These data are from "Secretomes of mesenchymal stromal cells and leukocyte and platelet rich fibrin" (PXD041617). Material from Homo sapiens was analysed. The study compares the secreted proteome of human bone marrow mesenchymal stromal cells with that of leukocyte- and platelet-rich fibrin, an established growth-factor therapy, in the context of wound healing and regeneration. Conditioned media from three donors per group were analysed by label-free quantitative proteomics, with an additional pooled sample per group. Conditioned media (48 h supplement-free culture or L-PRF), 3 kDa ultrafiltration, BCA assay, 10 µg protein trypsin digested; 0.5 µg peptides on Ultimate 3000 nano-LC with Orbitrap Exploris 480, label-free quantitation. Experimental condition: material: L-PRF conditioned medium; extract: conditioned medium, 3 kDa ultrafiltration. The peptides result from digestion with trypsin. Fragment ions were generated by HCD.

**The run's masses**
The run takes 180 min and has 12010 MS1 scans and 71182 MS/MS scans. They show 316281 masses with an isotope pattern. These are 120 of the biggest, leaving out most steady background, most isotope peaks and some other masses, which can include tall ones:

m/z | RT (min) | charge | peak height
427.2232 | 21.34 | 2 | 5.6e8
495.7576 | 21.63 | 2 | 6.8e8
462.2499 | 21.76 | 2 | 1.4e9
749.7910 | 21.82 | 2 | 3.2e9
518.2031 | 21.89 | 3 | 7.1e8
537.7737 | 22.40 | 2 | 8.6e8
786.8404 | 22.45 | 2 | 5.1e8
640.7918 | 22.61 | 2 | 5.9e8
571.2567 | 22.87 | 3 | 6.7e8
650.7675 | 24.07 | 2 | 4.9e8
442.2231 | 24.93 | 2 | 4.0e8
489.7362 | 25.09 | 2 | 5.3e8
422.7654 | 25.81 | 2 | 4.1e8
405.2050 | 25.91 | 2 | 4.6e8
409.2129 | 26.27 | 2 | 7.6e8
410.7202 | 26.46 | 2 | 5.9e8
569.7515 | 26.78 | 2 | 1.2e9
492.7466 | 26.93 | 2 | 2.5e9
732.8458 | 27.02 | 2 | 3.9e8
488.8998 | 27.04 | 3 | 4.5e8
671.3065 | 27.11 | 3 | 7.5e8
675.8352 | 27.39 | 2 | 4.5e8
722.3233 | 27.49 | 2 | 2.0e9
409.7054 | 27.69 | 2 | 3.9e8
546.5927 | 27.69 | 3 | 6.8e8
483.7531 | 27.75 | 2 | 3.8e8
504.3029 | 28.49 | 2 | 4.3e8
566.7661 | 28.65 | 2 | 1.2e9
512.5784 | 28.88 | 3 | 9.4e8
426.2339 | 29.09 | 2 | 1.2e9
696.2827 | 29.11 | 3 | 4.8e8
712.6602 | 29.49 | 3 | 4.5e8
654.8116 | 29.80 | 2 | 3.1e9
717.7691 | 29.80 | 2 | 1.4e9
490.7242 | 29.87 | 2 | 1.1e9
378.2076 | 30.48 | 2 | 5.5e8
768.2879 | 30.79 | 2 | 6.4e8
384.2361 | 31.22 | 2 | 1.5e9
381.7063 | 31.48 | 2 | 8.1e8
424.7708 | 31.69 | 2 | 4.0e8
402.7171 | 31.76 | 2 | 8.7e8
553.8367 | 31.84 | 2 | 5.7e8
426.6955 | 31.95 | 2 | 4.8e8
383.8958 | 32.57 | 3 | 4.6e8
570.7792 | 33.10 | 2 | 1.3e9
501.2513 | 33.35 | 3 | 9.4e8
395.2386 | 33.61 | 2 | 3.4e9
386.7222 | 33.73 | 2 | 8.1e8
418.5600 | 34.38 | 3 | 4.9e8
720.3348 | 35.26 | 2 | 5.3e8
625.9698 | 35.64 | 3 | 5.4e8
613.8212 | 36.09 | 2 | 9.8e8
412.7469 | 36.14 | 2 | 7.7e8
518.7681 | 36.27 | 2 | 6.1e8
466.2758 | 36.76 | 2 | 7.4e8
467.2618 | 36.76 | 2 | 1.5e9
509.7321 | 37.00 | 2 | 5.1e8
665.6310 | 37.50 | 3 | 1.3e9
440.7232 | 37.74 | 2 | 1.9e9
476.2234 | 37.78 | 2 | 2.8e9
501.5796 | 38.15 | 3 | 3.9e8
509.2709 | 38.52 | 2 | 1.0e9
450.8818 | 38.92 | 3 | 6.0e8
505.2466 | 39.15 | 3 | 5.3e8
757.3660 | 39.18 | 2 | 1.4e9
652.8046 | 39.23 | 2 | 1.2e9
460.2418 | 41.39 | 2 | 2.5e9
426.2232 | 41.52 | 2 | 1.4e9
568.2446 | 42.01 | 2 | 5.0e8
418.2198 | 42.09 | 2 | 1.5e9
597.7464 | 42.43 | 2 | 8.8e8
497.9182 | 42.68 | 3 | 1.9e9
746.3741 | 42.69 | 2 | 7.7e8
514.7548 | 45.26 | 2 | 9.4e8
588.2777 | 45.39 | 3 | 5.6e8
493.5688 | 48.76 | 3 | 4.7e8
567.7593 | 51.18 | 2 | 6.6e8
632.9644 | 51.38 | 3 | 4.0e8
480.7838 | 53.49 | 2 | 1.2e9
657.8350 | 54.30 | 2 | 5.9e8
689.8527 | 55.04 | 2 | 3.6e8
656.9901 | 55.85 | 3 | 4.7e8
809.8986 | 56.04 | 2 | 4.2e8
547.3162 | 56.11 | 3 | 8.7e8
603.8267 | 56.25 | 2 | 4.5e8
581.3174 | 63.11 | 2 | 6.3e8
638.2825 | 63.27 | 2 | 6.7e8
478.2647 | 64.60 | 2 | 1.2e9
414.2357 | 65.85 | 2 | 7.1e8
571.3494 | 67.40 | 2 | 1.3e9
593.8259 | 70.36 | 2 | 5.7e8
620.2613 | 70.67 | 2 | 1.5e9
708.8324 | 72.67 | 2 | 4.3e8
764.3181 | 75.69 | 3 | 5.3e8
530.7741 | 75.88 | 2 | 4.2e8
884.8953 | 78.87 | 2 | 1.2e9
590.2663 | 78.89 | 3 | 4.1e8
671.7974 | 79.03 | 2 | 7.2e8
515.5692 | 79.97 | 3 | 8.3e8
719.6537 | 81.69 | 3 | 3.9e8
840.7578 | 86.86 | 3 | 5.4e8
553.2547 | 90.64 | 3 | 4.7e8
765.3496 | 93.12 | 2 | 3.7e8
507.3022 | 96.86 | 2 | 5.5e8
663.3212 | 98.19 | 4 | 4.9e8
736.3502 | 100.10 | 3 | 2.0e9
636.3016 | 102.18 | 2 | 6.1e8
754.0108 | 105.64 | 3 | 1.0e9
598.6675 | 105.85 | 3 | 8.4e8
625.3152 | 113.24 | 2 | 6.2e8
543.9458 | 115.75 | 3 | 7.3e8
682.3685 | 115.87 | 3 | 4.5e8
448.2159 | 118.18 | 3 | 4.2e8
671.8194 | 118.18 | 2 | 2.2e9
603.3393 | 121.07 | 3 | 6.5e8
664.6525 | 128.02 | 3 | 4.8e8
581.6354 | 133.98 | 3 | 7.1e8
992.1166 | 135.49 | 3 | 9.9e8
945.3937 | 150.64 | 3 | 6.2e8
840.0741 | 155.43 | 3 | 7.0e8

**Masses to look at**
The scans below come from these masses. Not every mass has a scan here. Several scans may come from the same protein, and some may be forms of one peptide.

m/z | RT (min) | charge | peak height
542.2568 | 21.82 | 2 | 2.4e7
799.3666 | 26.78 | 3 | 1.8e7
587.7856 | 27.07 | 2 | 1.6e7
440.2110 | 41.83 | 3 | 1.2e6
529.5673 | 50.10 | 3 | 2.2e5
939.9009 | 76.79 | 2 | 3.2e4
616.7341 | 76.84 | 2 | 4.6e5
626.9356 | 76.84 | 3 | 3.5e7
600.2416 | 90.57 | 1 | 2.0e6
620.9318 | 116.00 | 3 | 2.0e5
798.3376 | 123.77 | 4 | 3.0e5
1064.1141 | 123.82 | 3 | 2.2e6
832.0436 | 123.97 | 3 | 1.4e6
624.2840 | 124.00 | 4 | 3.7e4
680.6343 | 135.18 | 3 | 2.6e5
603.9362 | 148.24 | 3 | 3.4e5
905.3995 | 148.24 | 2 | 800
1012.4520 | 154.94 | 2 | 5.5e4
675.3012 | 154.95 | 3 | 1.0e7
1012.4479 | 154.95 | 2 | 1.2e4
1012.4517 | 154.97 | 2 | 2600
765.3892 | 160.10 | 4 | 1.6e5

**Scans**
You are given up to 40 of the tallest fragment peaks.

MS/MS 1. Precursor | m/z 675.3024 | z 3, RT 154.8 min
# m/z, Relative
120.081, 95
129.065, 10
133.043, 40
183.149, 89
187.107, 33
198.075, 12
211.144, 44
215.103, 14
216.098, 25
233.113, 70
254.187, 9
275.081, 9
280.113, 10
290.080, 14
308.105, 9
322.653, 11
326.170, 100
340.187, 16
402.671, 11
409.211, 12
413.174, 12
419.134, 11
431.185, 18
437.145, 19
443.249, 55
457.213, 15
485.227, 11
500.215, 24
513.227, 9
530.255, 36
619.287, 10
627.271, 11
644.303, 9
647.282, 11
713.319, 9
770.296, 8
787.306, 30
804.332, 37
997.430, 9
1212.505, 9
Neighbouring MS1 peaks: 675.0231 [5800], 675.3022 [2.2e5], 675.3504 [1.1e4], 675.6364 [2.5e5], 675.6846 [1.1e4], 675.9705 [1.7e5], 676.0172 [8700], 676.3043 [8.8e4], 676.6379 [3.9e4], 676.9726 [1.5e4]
Best candidate: TNTNVNC[Carbamidomethyl]PIEC[Carbamidomethyl]FMPLDV
Confidence: highly likely, 90%
Runners-up: none close
From: Fibronectin (FN1, P02751)
Peak assignments: F immonium = 120.081 | C(cam) immonium = 133.043 | internal PI-CO = 183.149 | internal PI = 211.144 | y2-H2O = 215.103 | b2 = 216.098 | y2 = 233.113 | internal NC[Carbamidomethyl] = 275.081 | internal C[Carbamidomethyl]F-CO = 280.113 | internal EC[Carbamidomethyl] = 290.080 | internal C[Carbamidomethyl]F = 308.105 | internal PLD = 326.170 | internal PIE = 340.187 | b4-H2O = 413.174 | b4 = 431.185 | y4 = 443.249 | internal MPLD = 457.213 | internal C[Carbamidomethyl]PIE = 500.215 | b5-NH3 = 513.227 | b5 = 530.255 | b6-NH3 = 627.271 | b6 = 644.303 | internal PIEC[Carbamidomethyl]F = 647.282 | b7-NH3 = 787.306 | b7 = 804.332 | b9-NH3 = 997.430

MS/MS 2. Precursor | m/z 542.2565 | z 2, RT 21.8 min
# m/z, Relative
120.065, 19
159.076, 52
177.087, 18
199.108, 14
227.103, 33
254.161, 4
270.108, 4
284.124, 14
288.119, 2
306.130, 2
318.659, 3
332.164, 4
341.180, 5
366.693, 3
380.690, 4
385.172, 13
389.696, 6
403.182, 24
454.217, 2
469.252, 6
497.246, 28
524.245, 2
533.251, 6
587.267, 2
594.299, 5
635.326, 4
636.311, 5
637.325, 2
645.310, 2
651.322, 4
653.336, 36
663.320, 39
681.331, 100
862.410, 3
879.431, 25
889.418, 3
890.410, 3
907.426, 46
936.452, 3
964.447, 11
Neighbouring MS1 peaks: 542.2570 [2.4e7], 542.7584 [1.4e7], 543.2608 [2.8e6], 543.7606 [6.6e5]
Best candidate: RPGGEPSPEGT
Confidence: almost certain, 99%
Runners-up: none close
From: Fibronectin (FN1, P02751)
Peak assignments: y1 = 120.065 | y2-H2O = 159.076 | y2 = 177.087 | internal EP-CO = 199.108 | internal EP = 227.103 | b2 = 254.161 | internal GEP = 284.124 | y3-H2O = 288.119 | y3 = 306.130 | b7-H2O++ = 332.164 | b8-H2O++ = 380.690 | y4-H2O = 385.172 | b8++ = 389.696 | y4 = 403.182 | b9++ = 454.217 | a5 = 469.252 | b5 = 497.246 | precursor-H2O++ = 533.251 | y6 = 587.267 | b6 = 594.299 | a7 = 653.336 | b7-H2O = 663.320 | b7 = 681.331 | a9 = 879.431 | b9-H2O = 889.418 | b9 = 907.426 | a10 = 936.452 | b10 = 964.447

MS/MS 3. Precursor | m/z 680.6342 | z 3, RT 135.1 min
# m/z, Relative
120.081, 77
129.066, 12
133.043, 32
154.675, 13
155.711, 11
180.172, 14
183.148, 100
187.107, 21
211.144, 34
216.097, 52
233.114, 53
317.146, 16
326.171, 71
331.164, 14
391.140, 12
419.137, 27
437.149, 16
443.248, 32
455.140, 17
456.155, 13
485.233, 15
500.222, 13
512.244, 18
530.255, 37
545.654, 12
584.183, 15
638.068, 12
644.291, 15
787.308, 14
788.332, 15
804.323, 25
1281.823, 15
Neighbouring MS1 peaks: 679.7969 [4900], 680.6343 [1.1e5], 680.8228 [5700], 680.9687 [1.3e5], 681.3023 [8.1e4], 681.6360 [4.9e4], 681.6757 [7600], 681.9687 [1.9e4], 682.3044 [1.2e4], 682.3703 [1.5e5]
Compared with scan 1, the neutral mass is about 16.00 Da heavier. Shared peaks include that scan's b2, b5, b6, b7, y2 and y4.
Best candidate: TNTNVNC[Carbamidomethyl]PIEC[Carbamidomethyl]FM[Oxidation]PLDV
Confidence: highly likely, 85%
Runners-up: TNTNVNC[Carbamidomethyl]P[Oxidation]IEC[Carbamidomethyl]FMPLDV [less likely, 5%]
The fragments leave the site open.
From: Fibronectin (FN1, P02751)
Peak assignments for the first candidate: F immonium = 120.081 | C(cam) immonium = 133.043 | internal PI-CO = 183.148 | internal PI = 211.144 | b2 = 216.097 | y2 = 233.114 | b3 = 317.146 | internal PLD = 326.171 | internal EC[Carbamidomethyl]F-H2O = 419.137 | internal EC[Carbamidomethyl]F = 437.149 | y4 = 443.248 | internal C[Carbamidomethyl]FM[Oxidation] = 455.140 | b5-H2O = 512.244 | b5 = 530.255 | internal EC[Carbamidomethyl]FM[Oxidation] = 584.183 | b6 = 644.291 | b7-NH3 = 787.308 | b7 = 804.323

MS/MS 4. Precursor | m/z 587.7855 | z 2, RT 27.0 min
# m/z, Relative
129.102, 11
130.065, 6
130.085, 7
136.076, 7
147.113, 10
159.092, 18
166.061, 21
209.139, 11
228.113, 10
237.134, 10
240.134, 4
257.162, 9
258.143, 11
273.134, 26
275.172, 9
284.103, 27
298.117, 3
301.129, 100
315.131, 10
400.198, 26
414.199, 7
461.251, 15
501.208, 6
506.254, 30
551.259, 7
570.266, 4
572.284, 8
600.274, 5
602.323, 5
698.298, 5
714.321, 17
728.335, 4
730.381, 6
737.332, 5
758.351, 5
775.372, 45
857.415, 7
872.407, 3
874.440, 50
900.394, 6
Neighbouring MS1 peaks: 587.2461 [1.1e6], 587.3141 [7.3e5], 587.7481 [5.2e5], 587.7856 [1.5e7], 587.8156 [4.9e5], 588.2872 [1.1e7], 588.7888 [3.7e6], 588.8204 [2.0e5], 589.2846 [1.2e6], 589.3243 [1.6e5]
Best candidate: YHVGEQWQK
Confidence: almost certain, 99%
Runners-up: none close
From: Fibronectin (FN1, P02751)
Peak assignments: y1-H2O = 129.102 | y1-NH3 = 130.085 | Y immonium = 136.076 | y1 = 147.113 | W immonium = 159.092 | internal HV-CO = 209.139 | internal HV = 237.134 | y2-H2O = 257.162 | y2-NH3 = 258.143 | a2 = 273.134 | y2 = 275.172 | b2 = 301.129 | internal GEQ = 315.131 | b3 = 400.198 | internal VGEQ = 414.199 | y3 = 461.251 | internal GEQW = 501.208 | y8++ = 506.254 | y4-NH3 = 572.284 | b6 = 714.321 | y6-NH3 = 758.351 | y6 = 775.372 | y7-NH3 = 857.415 | a7 = 872.407 | y7 = 874.440 | b7 = 900.394

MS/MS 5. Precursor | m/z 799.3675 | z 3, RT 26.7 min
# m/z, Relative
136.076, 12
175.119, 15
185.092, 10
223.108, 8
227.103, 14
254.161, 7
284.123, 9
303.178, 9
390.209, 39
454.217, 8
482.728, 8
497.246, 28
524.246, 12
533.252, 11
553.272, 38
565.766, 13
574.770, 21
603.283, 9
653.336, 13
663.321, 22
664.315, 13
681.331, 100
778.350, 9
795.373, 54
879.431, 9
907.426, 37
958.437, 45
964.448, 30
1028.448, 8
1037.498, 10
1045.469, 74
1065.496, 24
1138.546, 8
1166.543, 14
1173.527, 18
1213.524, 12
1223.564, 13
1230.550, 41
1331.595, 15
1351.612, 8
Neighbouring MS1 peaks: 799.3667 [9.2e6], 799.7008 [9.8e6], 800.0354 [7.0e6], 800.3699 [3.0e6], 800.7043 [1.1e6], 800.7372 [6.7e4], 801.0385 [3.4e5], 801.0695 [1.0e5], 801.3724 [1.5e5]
Compared with scan 2, the neutral mass is about 1312.58 Da heavier. Recurring here: scan 2's b2, b5, b7, b9, b9++ and b10.
Best candidate: RPGGEPSPEGTTGQSYNQYSQR
Confidence: almost certain, 99%
Runners-up: none close
From: Fibronectin (FN1, P02751)
Peak assignments: Y immonium = 136.076 | y1 = 175.119 | internal PS = 185.092 | internal EP = 227.103 | b2 = 254.161 | internal GEP = 284.123 | y2 = 303.178 | y3 = 390.209 | b9++ = 454.217 | b10++ = 482.728 | b5 = 497.246 | b11-H2O++ = 524.246 | b11++ = 533.252 | y4 = 553.272 | b12-H2O++ = 574.770 | b13-H2O++ = 603.283 | a7 = 653.336 | b7-H2O = 663.321 | b7 = 681.331 | y6-NH3 = 778.350 | y6 = 795.373 | a9 = 879.431 | b9 = 907.426 | y7 = 958.437 | b10 = 964.448 | y8-NH3 = 1028.448 | a11 = 1037.498 | y8 = 1045.469 | b11 = 1065.496 | a12 = 1138.546 | b12 = 1166.543 | y9 = 1173.527 | y10-NH3 = 1213.524 | b13 = 1223.564 | y10 = 1230.550 | y11 = 1331.595 | b14 = 1351.612

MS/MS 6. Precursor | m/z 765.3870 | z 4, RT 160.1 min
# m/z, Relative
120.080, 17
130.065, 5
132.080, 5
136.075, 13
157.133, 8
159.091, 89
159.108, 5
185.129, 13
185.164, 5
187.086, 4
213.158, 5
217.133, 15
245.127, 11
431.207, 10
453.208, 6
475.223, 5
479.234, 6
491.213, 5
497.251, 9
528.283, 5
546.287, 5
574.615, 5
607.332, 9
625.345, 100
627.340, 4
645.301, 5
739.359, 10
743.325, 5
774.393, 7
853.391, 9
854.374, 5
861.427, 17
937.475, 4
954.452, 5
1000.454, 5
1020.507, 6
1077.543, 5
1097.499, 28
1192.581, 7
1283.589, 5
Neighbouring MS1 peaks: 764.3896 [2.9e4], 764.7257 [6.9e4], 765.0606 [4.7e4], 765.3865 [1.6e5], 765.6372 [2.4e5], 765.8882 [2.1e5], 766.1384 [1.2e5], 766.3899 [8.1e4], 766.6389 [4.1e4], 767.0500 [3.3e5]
Best candidate: LAVFDLDYTLWPFWVDTHVDPPFHK
Confidence: highly likely, 90%
Runners-up: none close
From: Magnesium-dependent phosphatase 1 (MDP1, Q86V88)
Peak assignments: F immonium = 120.080 | Y immonium = 136.075 | a2 = 157.133 | W immonium = 159.091 | b2 = 185.129 | internal PF-CO = 217.133 | internal PF = 245.127 | internal WPF = 431.207 | internal VDTH = 453.208 | internal PPFH = 479.234 | internal FDLD = 491.213 | y4 = 528.283 | b5 = 546.287 | y14+++ = 574.615 | y5 = 625.345 | internal PFWVD = 645.301 | y12++ = 739.359 | b7 = 774.393 | y14++ = 861.427 | b8 = 937.475 | y15++ = 954.452 | b9-H2O = 1020.507 | y9 = 1077.543 | y10 = 1192.581

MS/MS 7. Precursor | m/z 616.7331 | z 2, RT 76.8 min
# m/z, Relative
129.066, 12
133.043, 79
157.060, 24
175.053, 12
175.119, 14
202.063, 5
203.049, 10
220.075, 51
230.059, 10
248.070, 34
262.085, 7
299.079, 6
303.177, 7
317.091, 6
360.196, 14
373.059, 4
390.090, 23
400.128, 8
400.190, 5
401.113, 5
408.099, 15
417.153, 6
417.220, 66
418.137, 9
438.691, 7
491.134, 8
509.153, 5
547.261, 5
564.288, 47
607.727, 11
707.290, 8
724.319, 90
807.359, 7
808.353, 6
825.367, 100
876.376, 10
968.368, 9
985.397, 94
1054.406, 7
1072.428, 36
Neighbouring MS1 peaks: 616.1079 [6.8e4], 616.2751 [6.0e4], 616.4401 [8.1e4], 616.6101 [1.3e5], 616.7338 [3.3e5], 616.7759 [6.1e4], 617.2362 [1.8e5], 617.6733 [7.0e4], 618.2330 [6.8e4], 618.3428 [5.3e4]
Best candidate: C[Carbamidomethyl]SC[Carbamidomethyl]TC[Carbamidomethyl]FGGQR
Confidence: almost certain, 99%
Runners-up: none close
From: Fibronectin (FN1, P02751)
Peak assignments: a1 = 133.043 | y1 = 175.119 | a2 = 220.075 | b2-H2O = 230.059 | b2 = 248.070 | internal C[Carbamidomethyl]T = 262.085 | y2 = 303.177 | y3 = 360.196 | b3-H2O = 390.090 | y4-NH3 = 400.190 | b3 = 408.099 | y4 = 417.220 | b4-H2O = 491.134 | y5-NH3 = 547.261 | y5 = 564.288 | precursor-H2O++ = 607.727 | y6-NH3 = 707.290 | y6 = 724.319 | y7-H2O = 807.359 | y7 = 825.367 | y8-NH3 = 968.368 | y8 = 985.397 | y9 = 1072.428

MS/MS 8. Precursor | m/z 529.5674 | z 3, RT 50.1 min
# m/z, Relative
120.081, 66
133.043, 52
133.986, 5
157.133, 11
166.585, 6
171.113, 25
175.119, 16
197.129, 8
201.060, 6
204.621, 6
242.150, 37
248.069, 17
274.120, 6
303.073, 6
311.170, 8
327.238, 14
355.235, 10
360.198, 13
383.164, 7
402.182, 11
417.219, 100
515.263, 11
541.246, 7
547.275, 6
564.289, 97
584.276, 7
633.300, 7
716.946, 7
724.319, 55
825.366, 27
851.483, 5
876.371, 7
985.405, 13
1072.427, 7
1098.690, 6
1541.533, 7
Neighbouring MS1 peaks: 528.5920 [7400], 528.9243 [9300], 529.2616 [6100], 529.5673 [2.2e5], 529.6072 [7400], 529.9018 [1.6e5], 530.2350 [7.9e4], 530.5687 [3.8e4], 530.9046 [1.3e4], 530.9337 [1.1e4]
Compared with scan 7, this peptide measures about 354.23 Da heavier. The peaks in common include scan 7's y1, y3, y4, y5, y6, y7, y8 and y9.
Best candidate: LGAIC[Carbamidomethyl]SC[Carbamidomethyl]TC[Carbamidomethyl]FGGQR
Confidence: almost certain, 99%
Runners-up: none close
From: Fibronectin (FN1, P02751)
Peak assignments: F immonium = 120.081 | C(cam) immonium = 133.043 | b2 = 171.113 | y1 = 175.119 | b3 = 242.150 | internal C[Carbamidomethyl]S = 248.069 | internal IC[Carbamidomethyl] = 274.120 | a4 = 327.238 | b4 = 355.235 | y3 = 360.198 | internal GAIC[Carbamidomethyl] = 402.182 | y4 = 417.219 | b5 = 515.263 | y5 = 564.289 | y6 = 724.319 | y7 = 825.366 | y8 = 985.405 | y9 = 1072.427

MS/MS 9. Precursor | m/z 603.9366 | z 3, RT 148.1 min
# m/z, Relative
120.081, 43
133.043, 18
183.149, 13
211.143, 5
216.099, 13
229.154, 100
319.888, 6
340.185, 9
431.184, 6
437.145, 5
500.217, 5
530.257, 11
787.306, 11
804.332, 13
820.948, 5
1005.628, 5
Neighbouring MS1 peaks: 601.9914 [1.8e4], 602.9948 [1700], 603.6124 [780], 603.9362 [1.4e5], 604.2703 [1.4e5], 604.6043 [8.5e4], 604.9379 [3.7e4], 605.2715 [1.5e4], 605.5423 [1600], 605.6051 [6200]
Against scan 1, the neutral mass is about 214.10 Da lighter. Recurring here: that scan's b2, b4, b5 and b7. Moved by the same mass: scan 1's y4 to 229.154 (y2 here).
Best candidate: TNTNVNC[Carbamidomethyl]PIEC[Carbamidomethyl]FMPL
Confidence: highly likely, 90%
Runners-up: none close
From: Fibronectin (FN1, P02751)
Peak assignments: F immonium = 120.081 | C(cam) immonium = 133.043 | y2-H2O = 211.143 | b2 = 216.099 | y2 = 229.154 | internal PIE = 340.185 | b4 = 431.184 | internal C[Carbamidomethyl]PIE = 500.217 | b5 = 530.257 | b7-NH3 = 787.306 | b7 = 804.332

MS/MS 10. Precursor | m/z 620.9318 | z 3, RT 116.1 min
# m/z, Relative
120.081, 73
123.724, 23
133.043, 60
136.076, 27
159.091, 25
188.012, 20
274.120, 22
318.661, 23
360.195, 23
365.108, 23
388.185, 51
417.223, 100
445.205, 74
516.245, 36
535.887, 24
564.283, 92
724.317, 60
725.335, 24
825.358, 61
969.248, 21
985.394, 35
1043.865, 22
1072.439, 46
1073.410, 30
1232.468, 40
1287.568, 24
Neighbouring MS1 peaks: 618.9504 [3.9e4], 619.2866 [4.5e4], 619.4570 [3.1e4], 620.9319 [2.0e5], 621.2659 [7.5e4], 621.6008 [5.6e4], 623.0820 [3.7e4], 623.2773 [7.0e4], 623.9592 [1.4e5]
Compared with scan 8, this peptide measures about 274.09 Da heavier. Shared peaks include that scan's y3, y4, y5, y6, y7, y8 and y9. Moved by the same mass: that scan's b2 to 445.205 (b4 here), b3 to 516.245 (b5 here).
Best candidate: [Glu->pyro-Glu]-EYLGAIC[Carbamidomethyl]SC[Carbamidomethyl]TC[Carbamidomethyl]FGGQR
Confidence: more likely than not, 70%
Runners-up: anything else [less likely, 30%]
From: Fibronectin (FN1, P02751), if the peptide is right
Peak assignments: F immonium = 120.081 | C(cam) immonium = 133.043 | Y immonium = 136.076 | internal IC[Carbamidomethyl] = 274.120 | y3 = 360.195 | b3 = 388.185 | y4 = 417.223 | b4 = 445.205 | b5 = 516.245 | y5 = 564.283 | y6 = 724.317 | y7 = 825.358 | y8 = 985.394 | y9 = 1072.439 | y10 = 1232.468

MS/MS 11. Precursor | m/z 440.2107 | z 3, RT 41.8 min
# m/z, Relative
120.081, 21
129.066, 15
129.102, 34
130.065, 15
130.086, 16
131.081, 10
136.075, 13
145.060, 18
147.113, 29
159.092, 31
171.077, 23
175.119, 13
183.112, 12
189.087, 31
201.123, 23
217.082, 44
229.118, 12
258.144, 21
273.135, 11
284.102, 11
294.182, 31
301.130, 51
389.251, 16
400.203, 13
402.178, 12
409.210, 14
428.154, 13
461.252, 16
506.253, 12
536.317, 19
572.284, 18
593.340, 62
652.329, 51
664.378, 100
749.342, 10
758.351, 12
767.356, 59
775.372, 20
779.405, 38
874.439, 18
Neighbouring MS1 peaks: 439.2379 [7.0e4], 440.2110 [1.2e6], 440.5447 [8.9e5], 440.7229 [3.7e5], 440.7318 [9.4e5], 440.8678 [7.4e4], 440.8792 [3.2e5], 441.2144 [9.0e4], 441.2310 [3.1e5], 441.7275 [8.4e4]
Relative to scan 4, the neutral mass is about 144.05 Da heavier. Shared peaks include that scan's y1, y3, y6, y7 and y8++.
Best candidate: [Carbamyl]-TYHVGEQWQK
Confidence: more likely than not, 80%
Runners-up: anything else [less likely, 20%]
From: Fibronectin (FN1, P02751), if the peptide is right
Peak assignments: y1-H2O = 129.102 | y1-NH3 = 130.086 | Y immonium = 136.075 | b1 = 145.060 | y1 = 147.113 | W immonium = 159.092 | y2-NH3 = 258.144 | y3 = 461.252 | y8++ = 506.253 | y4-NH3 = 572.284 | y6-NH3 = 758.351 | y6 = 775.372 | y7 = 874.439

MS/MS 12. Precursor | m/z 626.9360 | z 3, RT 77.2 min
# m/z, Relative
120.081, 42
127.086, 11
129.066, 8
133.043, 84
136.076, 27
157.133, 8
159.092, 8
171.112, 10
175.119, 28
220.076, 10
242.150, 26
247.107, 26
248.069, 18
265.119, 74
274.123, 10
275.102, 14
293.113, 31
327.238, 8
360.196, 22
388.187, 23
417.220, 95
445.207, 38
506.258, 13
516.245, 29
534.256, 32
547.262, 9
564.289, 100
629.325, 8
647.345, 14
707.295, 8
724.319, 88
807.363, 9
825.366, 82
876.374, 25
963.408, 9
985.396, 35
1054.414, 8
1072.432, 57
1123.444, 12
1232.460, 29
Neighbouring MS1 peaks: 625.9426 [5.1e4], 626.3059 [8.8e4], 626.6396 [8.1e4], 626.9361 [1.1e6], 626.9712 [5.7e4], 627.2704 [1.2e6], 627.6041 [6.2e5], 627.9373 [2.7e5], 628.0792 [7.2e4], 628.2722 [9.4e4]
Against scan 8, the neutral mass is about 292.11 Da heavier. The peaks in common include that scan's y1, y3, y4, y5, y6, y7, y8 and y9. Moved by the same mass: that scan's b3 to 534.256 (b5 here), b4 to 647.345 (b6 here), b5 to 807.363 (b7 here).
Best candidate: EYLGAIC[Carbamidomethyl]SC[Carbamidomethyl]TC[Carbamidomethyl]FGGQR
Confidence: almost certain, 99%
Runners-up: none close
From: Fibronectin (FN1, P02751)
Peak assignments: F immonium = 120.081 | internal GA = 129.066 | C(cam) immonium = 133.043 | Y immonium = 136.076 | internal LG = 171.112 | y1 = 175.119 | internal C[Carbamidomethyl]S-CO = 220.076 | internal LGA = 242.150 | internal C[Carbamidomethyl]S = 248.069 | a2 = 265.119 | internal IC[Carbamidomethyl] = 274.123 | b2-H2O = 275.102 | b2 = 293.113 | y3 = 360.196 | b3-H2O = 388.187 | y4 = 417.220 | b4-H2O = 445.207 | a5 = 506.258 | b5-H2O = 516.245 | b5 = 534.256 | y5-NH3 = 547.262 | y5 = 564.289 | b6-H2O = 629.325 | b6 = 647.345 | y6-NH3 = 707.295 | y6 = 724.319 | b7 = 807.363 | y7 = 825.366 | y8 = 985.396 | y9 = 1072.432 | y10 = 1232.460

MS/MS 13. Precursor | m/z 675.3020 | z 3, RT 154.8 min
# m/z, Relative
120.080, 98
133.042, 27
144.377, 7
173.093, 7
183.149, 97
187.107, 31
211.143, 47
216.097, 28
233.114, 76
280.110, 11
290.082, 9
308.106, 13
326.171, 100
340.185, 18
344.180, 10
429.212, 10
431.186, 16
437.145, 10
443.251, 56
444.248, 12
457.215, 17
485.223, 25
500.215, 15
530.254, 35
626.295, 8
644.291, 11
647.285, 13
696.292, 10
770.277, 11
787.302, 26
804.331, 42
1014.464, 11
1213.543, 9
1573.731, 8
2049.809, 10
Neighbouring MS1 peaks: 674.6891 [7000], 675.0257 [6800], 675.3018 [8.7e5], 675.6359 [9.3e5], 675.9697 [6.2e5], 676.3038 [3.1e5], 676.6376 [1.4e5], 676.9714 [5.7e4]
The same precursor as scan 1 and at about the same time. Shared peaks include that scan's b2, b4, b5, b6, b7, y2 and y4.
Best candidate: TNTNVNC[Carbamidomethyl]PIEC[Carbamidomethyl]FMPLDV
Confidence: almost certain, 99%
Runners-up: none close
From: Fibronectin (FN1, P02751)
Peak assignments: F immonium = 120.080 | C(cam) immonium = 133.042 | internal PI-CO = 183.149 | internal PI = 211.143 | b2 = 216.097 | y2 = 233.114 | internal C[Carbamidomethyl]F-CO = 280.110 | internal EC[Carbamidomethyl] = 290.082 | internal C[Carbamidomethyl]F = 308.106 | internal PLD = 326.171 | internal PIE = 340.185 | b4 = 431.186 | internal EC[Carbamidomethyl]F = 437.145 | y4 = 443.251 | internal C[Carbamidomethyl]PIE = 500.215 | b5 = 530.254 | b6-H2O = 626.295 | b6 = 644.291 | internal PIEC[Carbamidomethyl]F = 647.285 | b7-NH3 = 787.302 | b7 = 804.331 | b9 = 1014.464

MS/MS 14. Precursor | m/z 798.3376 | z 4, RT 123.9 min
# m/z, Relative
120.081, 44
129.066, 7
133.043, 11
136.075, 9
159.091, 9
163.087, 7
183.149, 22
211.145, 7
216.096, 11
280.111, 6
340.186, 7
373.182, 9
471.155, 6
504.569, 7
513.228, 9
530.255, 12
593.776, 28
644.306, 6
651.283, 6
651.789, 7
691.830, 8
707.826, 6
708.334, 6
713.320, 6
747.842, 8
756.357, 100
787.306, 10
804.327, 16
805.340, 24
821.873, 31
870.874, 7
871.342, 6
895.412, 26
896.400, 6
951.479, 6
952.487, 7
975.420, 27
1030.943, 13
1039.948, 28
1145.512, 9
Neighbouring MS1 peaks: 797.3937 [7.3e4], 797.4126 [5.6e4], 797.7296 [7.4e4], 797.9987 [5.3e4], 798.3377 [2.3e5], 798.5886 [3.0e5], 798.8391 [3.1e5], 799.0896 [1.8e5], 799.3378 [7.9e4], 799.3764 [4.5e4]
Compared with scan 1, this peptide measures about 1166.44 Da heavier. Recurring here: that scan's b2, b5, b6 and b7.
Best candidate: TNTNVNC[Carbamidomethyl]PIEC[Carbamidomethyl]FMPLDVQADREDS[Phospho]RE
Confidence: almost certain, 98%
Runners-up: none close
From: Fibronectin (FN1, P02751)
Peak assignments: F immonium = 120.081 | C(cam) immonium = 133.043 | internal PI-CO = 183.149 | internal PI = 211.145 | b2 = 216.096 | internal PIE = 340.186 | y3-H3PO4 = 373.182 | y3 = 471.155 | b5-NH3 = 513.228 | b5 = 530.255 | y10-H3PO4++ = 593.776 | b6 = 644.306 | y11-H3PO4++ = 651.283 | y11-H3PO4++ 13C = 651.789 | y12-H3PO4++ = 707.826 | y12-H3PO4++ 13C = 708.334 | y13-H3PO4++ = 756.357 | b7-NH3 = 787.306 | b7 = 804.327 | y13++ = 805.340 | y14-H3PO4++ = 821.873 | y14++ = 870.874 | y6 = 871.342 | y15-H3PO4++ = 895.412 | y16-H3PO4++ = 975.420 | y17-H3PO4++ = 1039.948

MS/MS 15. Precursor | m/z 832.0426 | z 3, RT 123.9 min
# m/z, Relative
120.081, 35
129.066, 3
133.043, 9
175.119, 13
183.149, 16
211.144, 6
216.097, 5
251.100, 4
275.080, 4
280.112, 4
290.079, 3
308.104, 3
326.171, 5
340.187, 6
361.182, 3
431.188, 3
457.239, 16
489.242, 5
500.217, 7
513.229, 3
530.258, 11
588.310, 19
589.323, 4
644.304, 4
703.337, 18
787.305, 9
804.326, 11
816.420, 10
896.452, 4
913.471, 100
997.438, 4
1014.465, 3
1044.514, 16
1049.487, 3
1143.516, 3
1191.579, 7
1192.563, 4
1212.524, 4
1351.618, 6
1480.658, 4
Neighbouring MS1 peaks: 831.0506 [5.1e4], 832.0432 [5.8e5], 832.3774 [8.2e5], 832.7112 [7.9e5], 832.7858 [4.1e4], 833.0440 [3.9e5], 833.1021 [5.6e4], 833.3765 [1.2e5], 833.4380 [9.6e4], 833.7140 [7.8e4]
Against scan 1, this peptide measures about 470.22 Da heavier. The peaks in common include scan 1's b2, b4, b5, b6 and b7. Moved by the same mass: that scan's y2 to 703.337 (y6 here), y4 to 913.471 (y8 here).
Best candidate: TNTNVNC[Carbamidomethyl]PIEC[Carbamidomethyl]FMPLDVQADR
Confidence: almost certain, 99%
Runners-up: none close
From: Fibronectin (FN1, P02751)
Peak assignments: F immonium = 120.081 | C(cam) immonium = 133.043 | y1 = 175.119 | internal PI-CO = 183.149 | internal PI = 211.144 | b2 = 216.097 | internal NC[Carbamidomethyl] = 275.080 | internal C[Carbamidomethyl]F-CO = 280.112 | internal EC[Carbamidomethyl] = 290.079 | internal C[Carbamidomethyl]F = 308.104 | internal PLD = 326.171 | internal PIE = 340.187 | y3 = 361.182 | b4 = 431.188 | y8++ = 457.239 | y4 = 489.242 | internal C[Carbamidomethyl]PIE = 500.217 | b5-NH3 = 513.229 | b5 = 530.258 | y5 = 588.310 | b6 = 644.304 | y6 = 703.337 | b7-NH3 = 787.305 | b7 = 804.326 | y7 = 816.420 | y8-NH3 = 896.452 | y8 = 913.471 | b9-NH3 = 997.438 | b9 = 1014.465 | y9 = 1044.514 | b10 = 1143.516 | y10 = 1191.579 | y11 = 1351.618 | y12 = 1480.658

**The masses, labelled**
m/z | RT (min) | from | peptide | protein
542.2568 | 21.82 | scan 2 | RPGGEPSPEGT | FN1
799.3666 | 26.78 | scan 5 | RPGGEPSPEGTTGQSYNQYSQR | FN1
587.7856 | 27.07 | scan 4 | YHVGEQWQK | FN1
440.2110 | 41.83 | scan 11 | [Carbamyl]-TYHVGEQWQK (uncertain) | FN1, if the peptide is right
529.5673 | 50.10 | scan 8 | LGAIC[Carbamidomethyl]SC[Carbamidomethyl]TC[Carbamidomethyl]FGGQR | FN1
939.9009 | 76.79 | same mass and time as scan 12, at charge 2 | EYLGAIC[Carbamidomethyl]SC[Carbamidomethyl]TC[Carbamidomethyl]FGGQR | FN1
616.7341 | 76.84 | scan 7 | C[Carbamidomethyl]SC[Carbamidomethyl]TC[Carbamidomethyl]FGGQR | FN1
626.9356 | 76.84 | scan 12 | EYLGAIC[Carbamidomethyl]SC[Carbamidomethyl]TC[Carbamidomethyl]FGGQR | FN1
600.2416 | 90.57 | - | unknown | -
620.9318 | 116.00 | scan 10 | [Glu->pyro-Glu]-EYLGAIC[Carbamidomethyl]SC[Carbamidomethyl]TC[Carbamidomethyl]FGGQR (uncertain) | FN1, if the peptide is right
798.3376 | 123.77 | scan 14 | TNTNVNC[Carbamidomethyl]PIEC[Carbamidomethyl]FMPLDVQADREDS[Phospho]RE | FN1
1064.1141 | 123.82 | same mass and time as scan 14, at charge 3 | TNTNVNC[Carbamidomethyl]PIEC[Carbamidomethyl]FMPLDVQADREDS[Phospho]RE | FN1
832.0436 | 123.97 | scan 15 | TNTNVNC[Carbamidomethyl]PIEC[Carbamidomethyl]FMPLDVQADR | FN1
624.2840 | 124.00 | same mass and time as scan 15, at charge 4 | TNTNVNC[Carbamidomethyl]PIEC[Carbamidomethyl]FMPLDVQADR | FN1
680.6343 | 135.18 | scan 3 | TNTNVNC[Carbamidomethyl]PIEC[Carbamidomethyl]FM[Oxidation]PLDV (site uncertain) | FN1
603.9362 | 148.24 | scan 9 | TNTNVNC[Carbamidomethyl]PIEC[Carbamidomethyl]FMPL | FN1
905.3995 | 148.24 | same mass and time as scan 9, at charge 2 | TNTNVNC[Carbamidomethyl]PIEC[Carbamidomethyl]FMPL | FN1
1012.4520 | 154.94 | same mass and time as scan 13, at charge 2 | TNTNVNC[Carbamidomethyl]PIEC[Carbamidomethyl]FMPLDV | FN1
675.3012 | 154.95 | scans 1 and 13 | TNTNVNC[Carbamidomethyl]PIEC[Carbamidomethyl]FMPLDV | FN1
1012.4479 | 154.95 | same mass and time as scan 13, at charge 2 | TNTNVNC[Carbamidomethyl]PIEC[Carbamidomethyl]FMPLDV | FN1
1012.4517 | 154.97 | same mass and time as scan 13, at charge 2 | TNTNVNC[Carbamidomethyl]PIEC[Carbamidomethyl]FMPLDV | FN1
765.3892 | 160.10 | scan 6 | LAVFDLDYTLWPFWVDTHVDPPFHK | MDP1

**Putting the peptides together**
- Scans 1, 2, 3, 4, 5, 7, 8, 9, 12, 13, 14 and 15: 10 peptides of Fibronectin (FN1, P02751). These scans cover residues 2393-2417, 2426-2447 and 2452-2477 of its 2477 residues. Scans 10 and 11 may belong here too.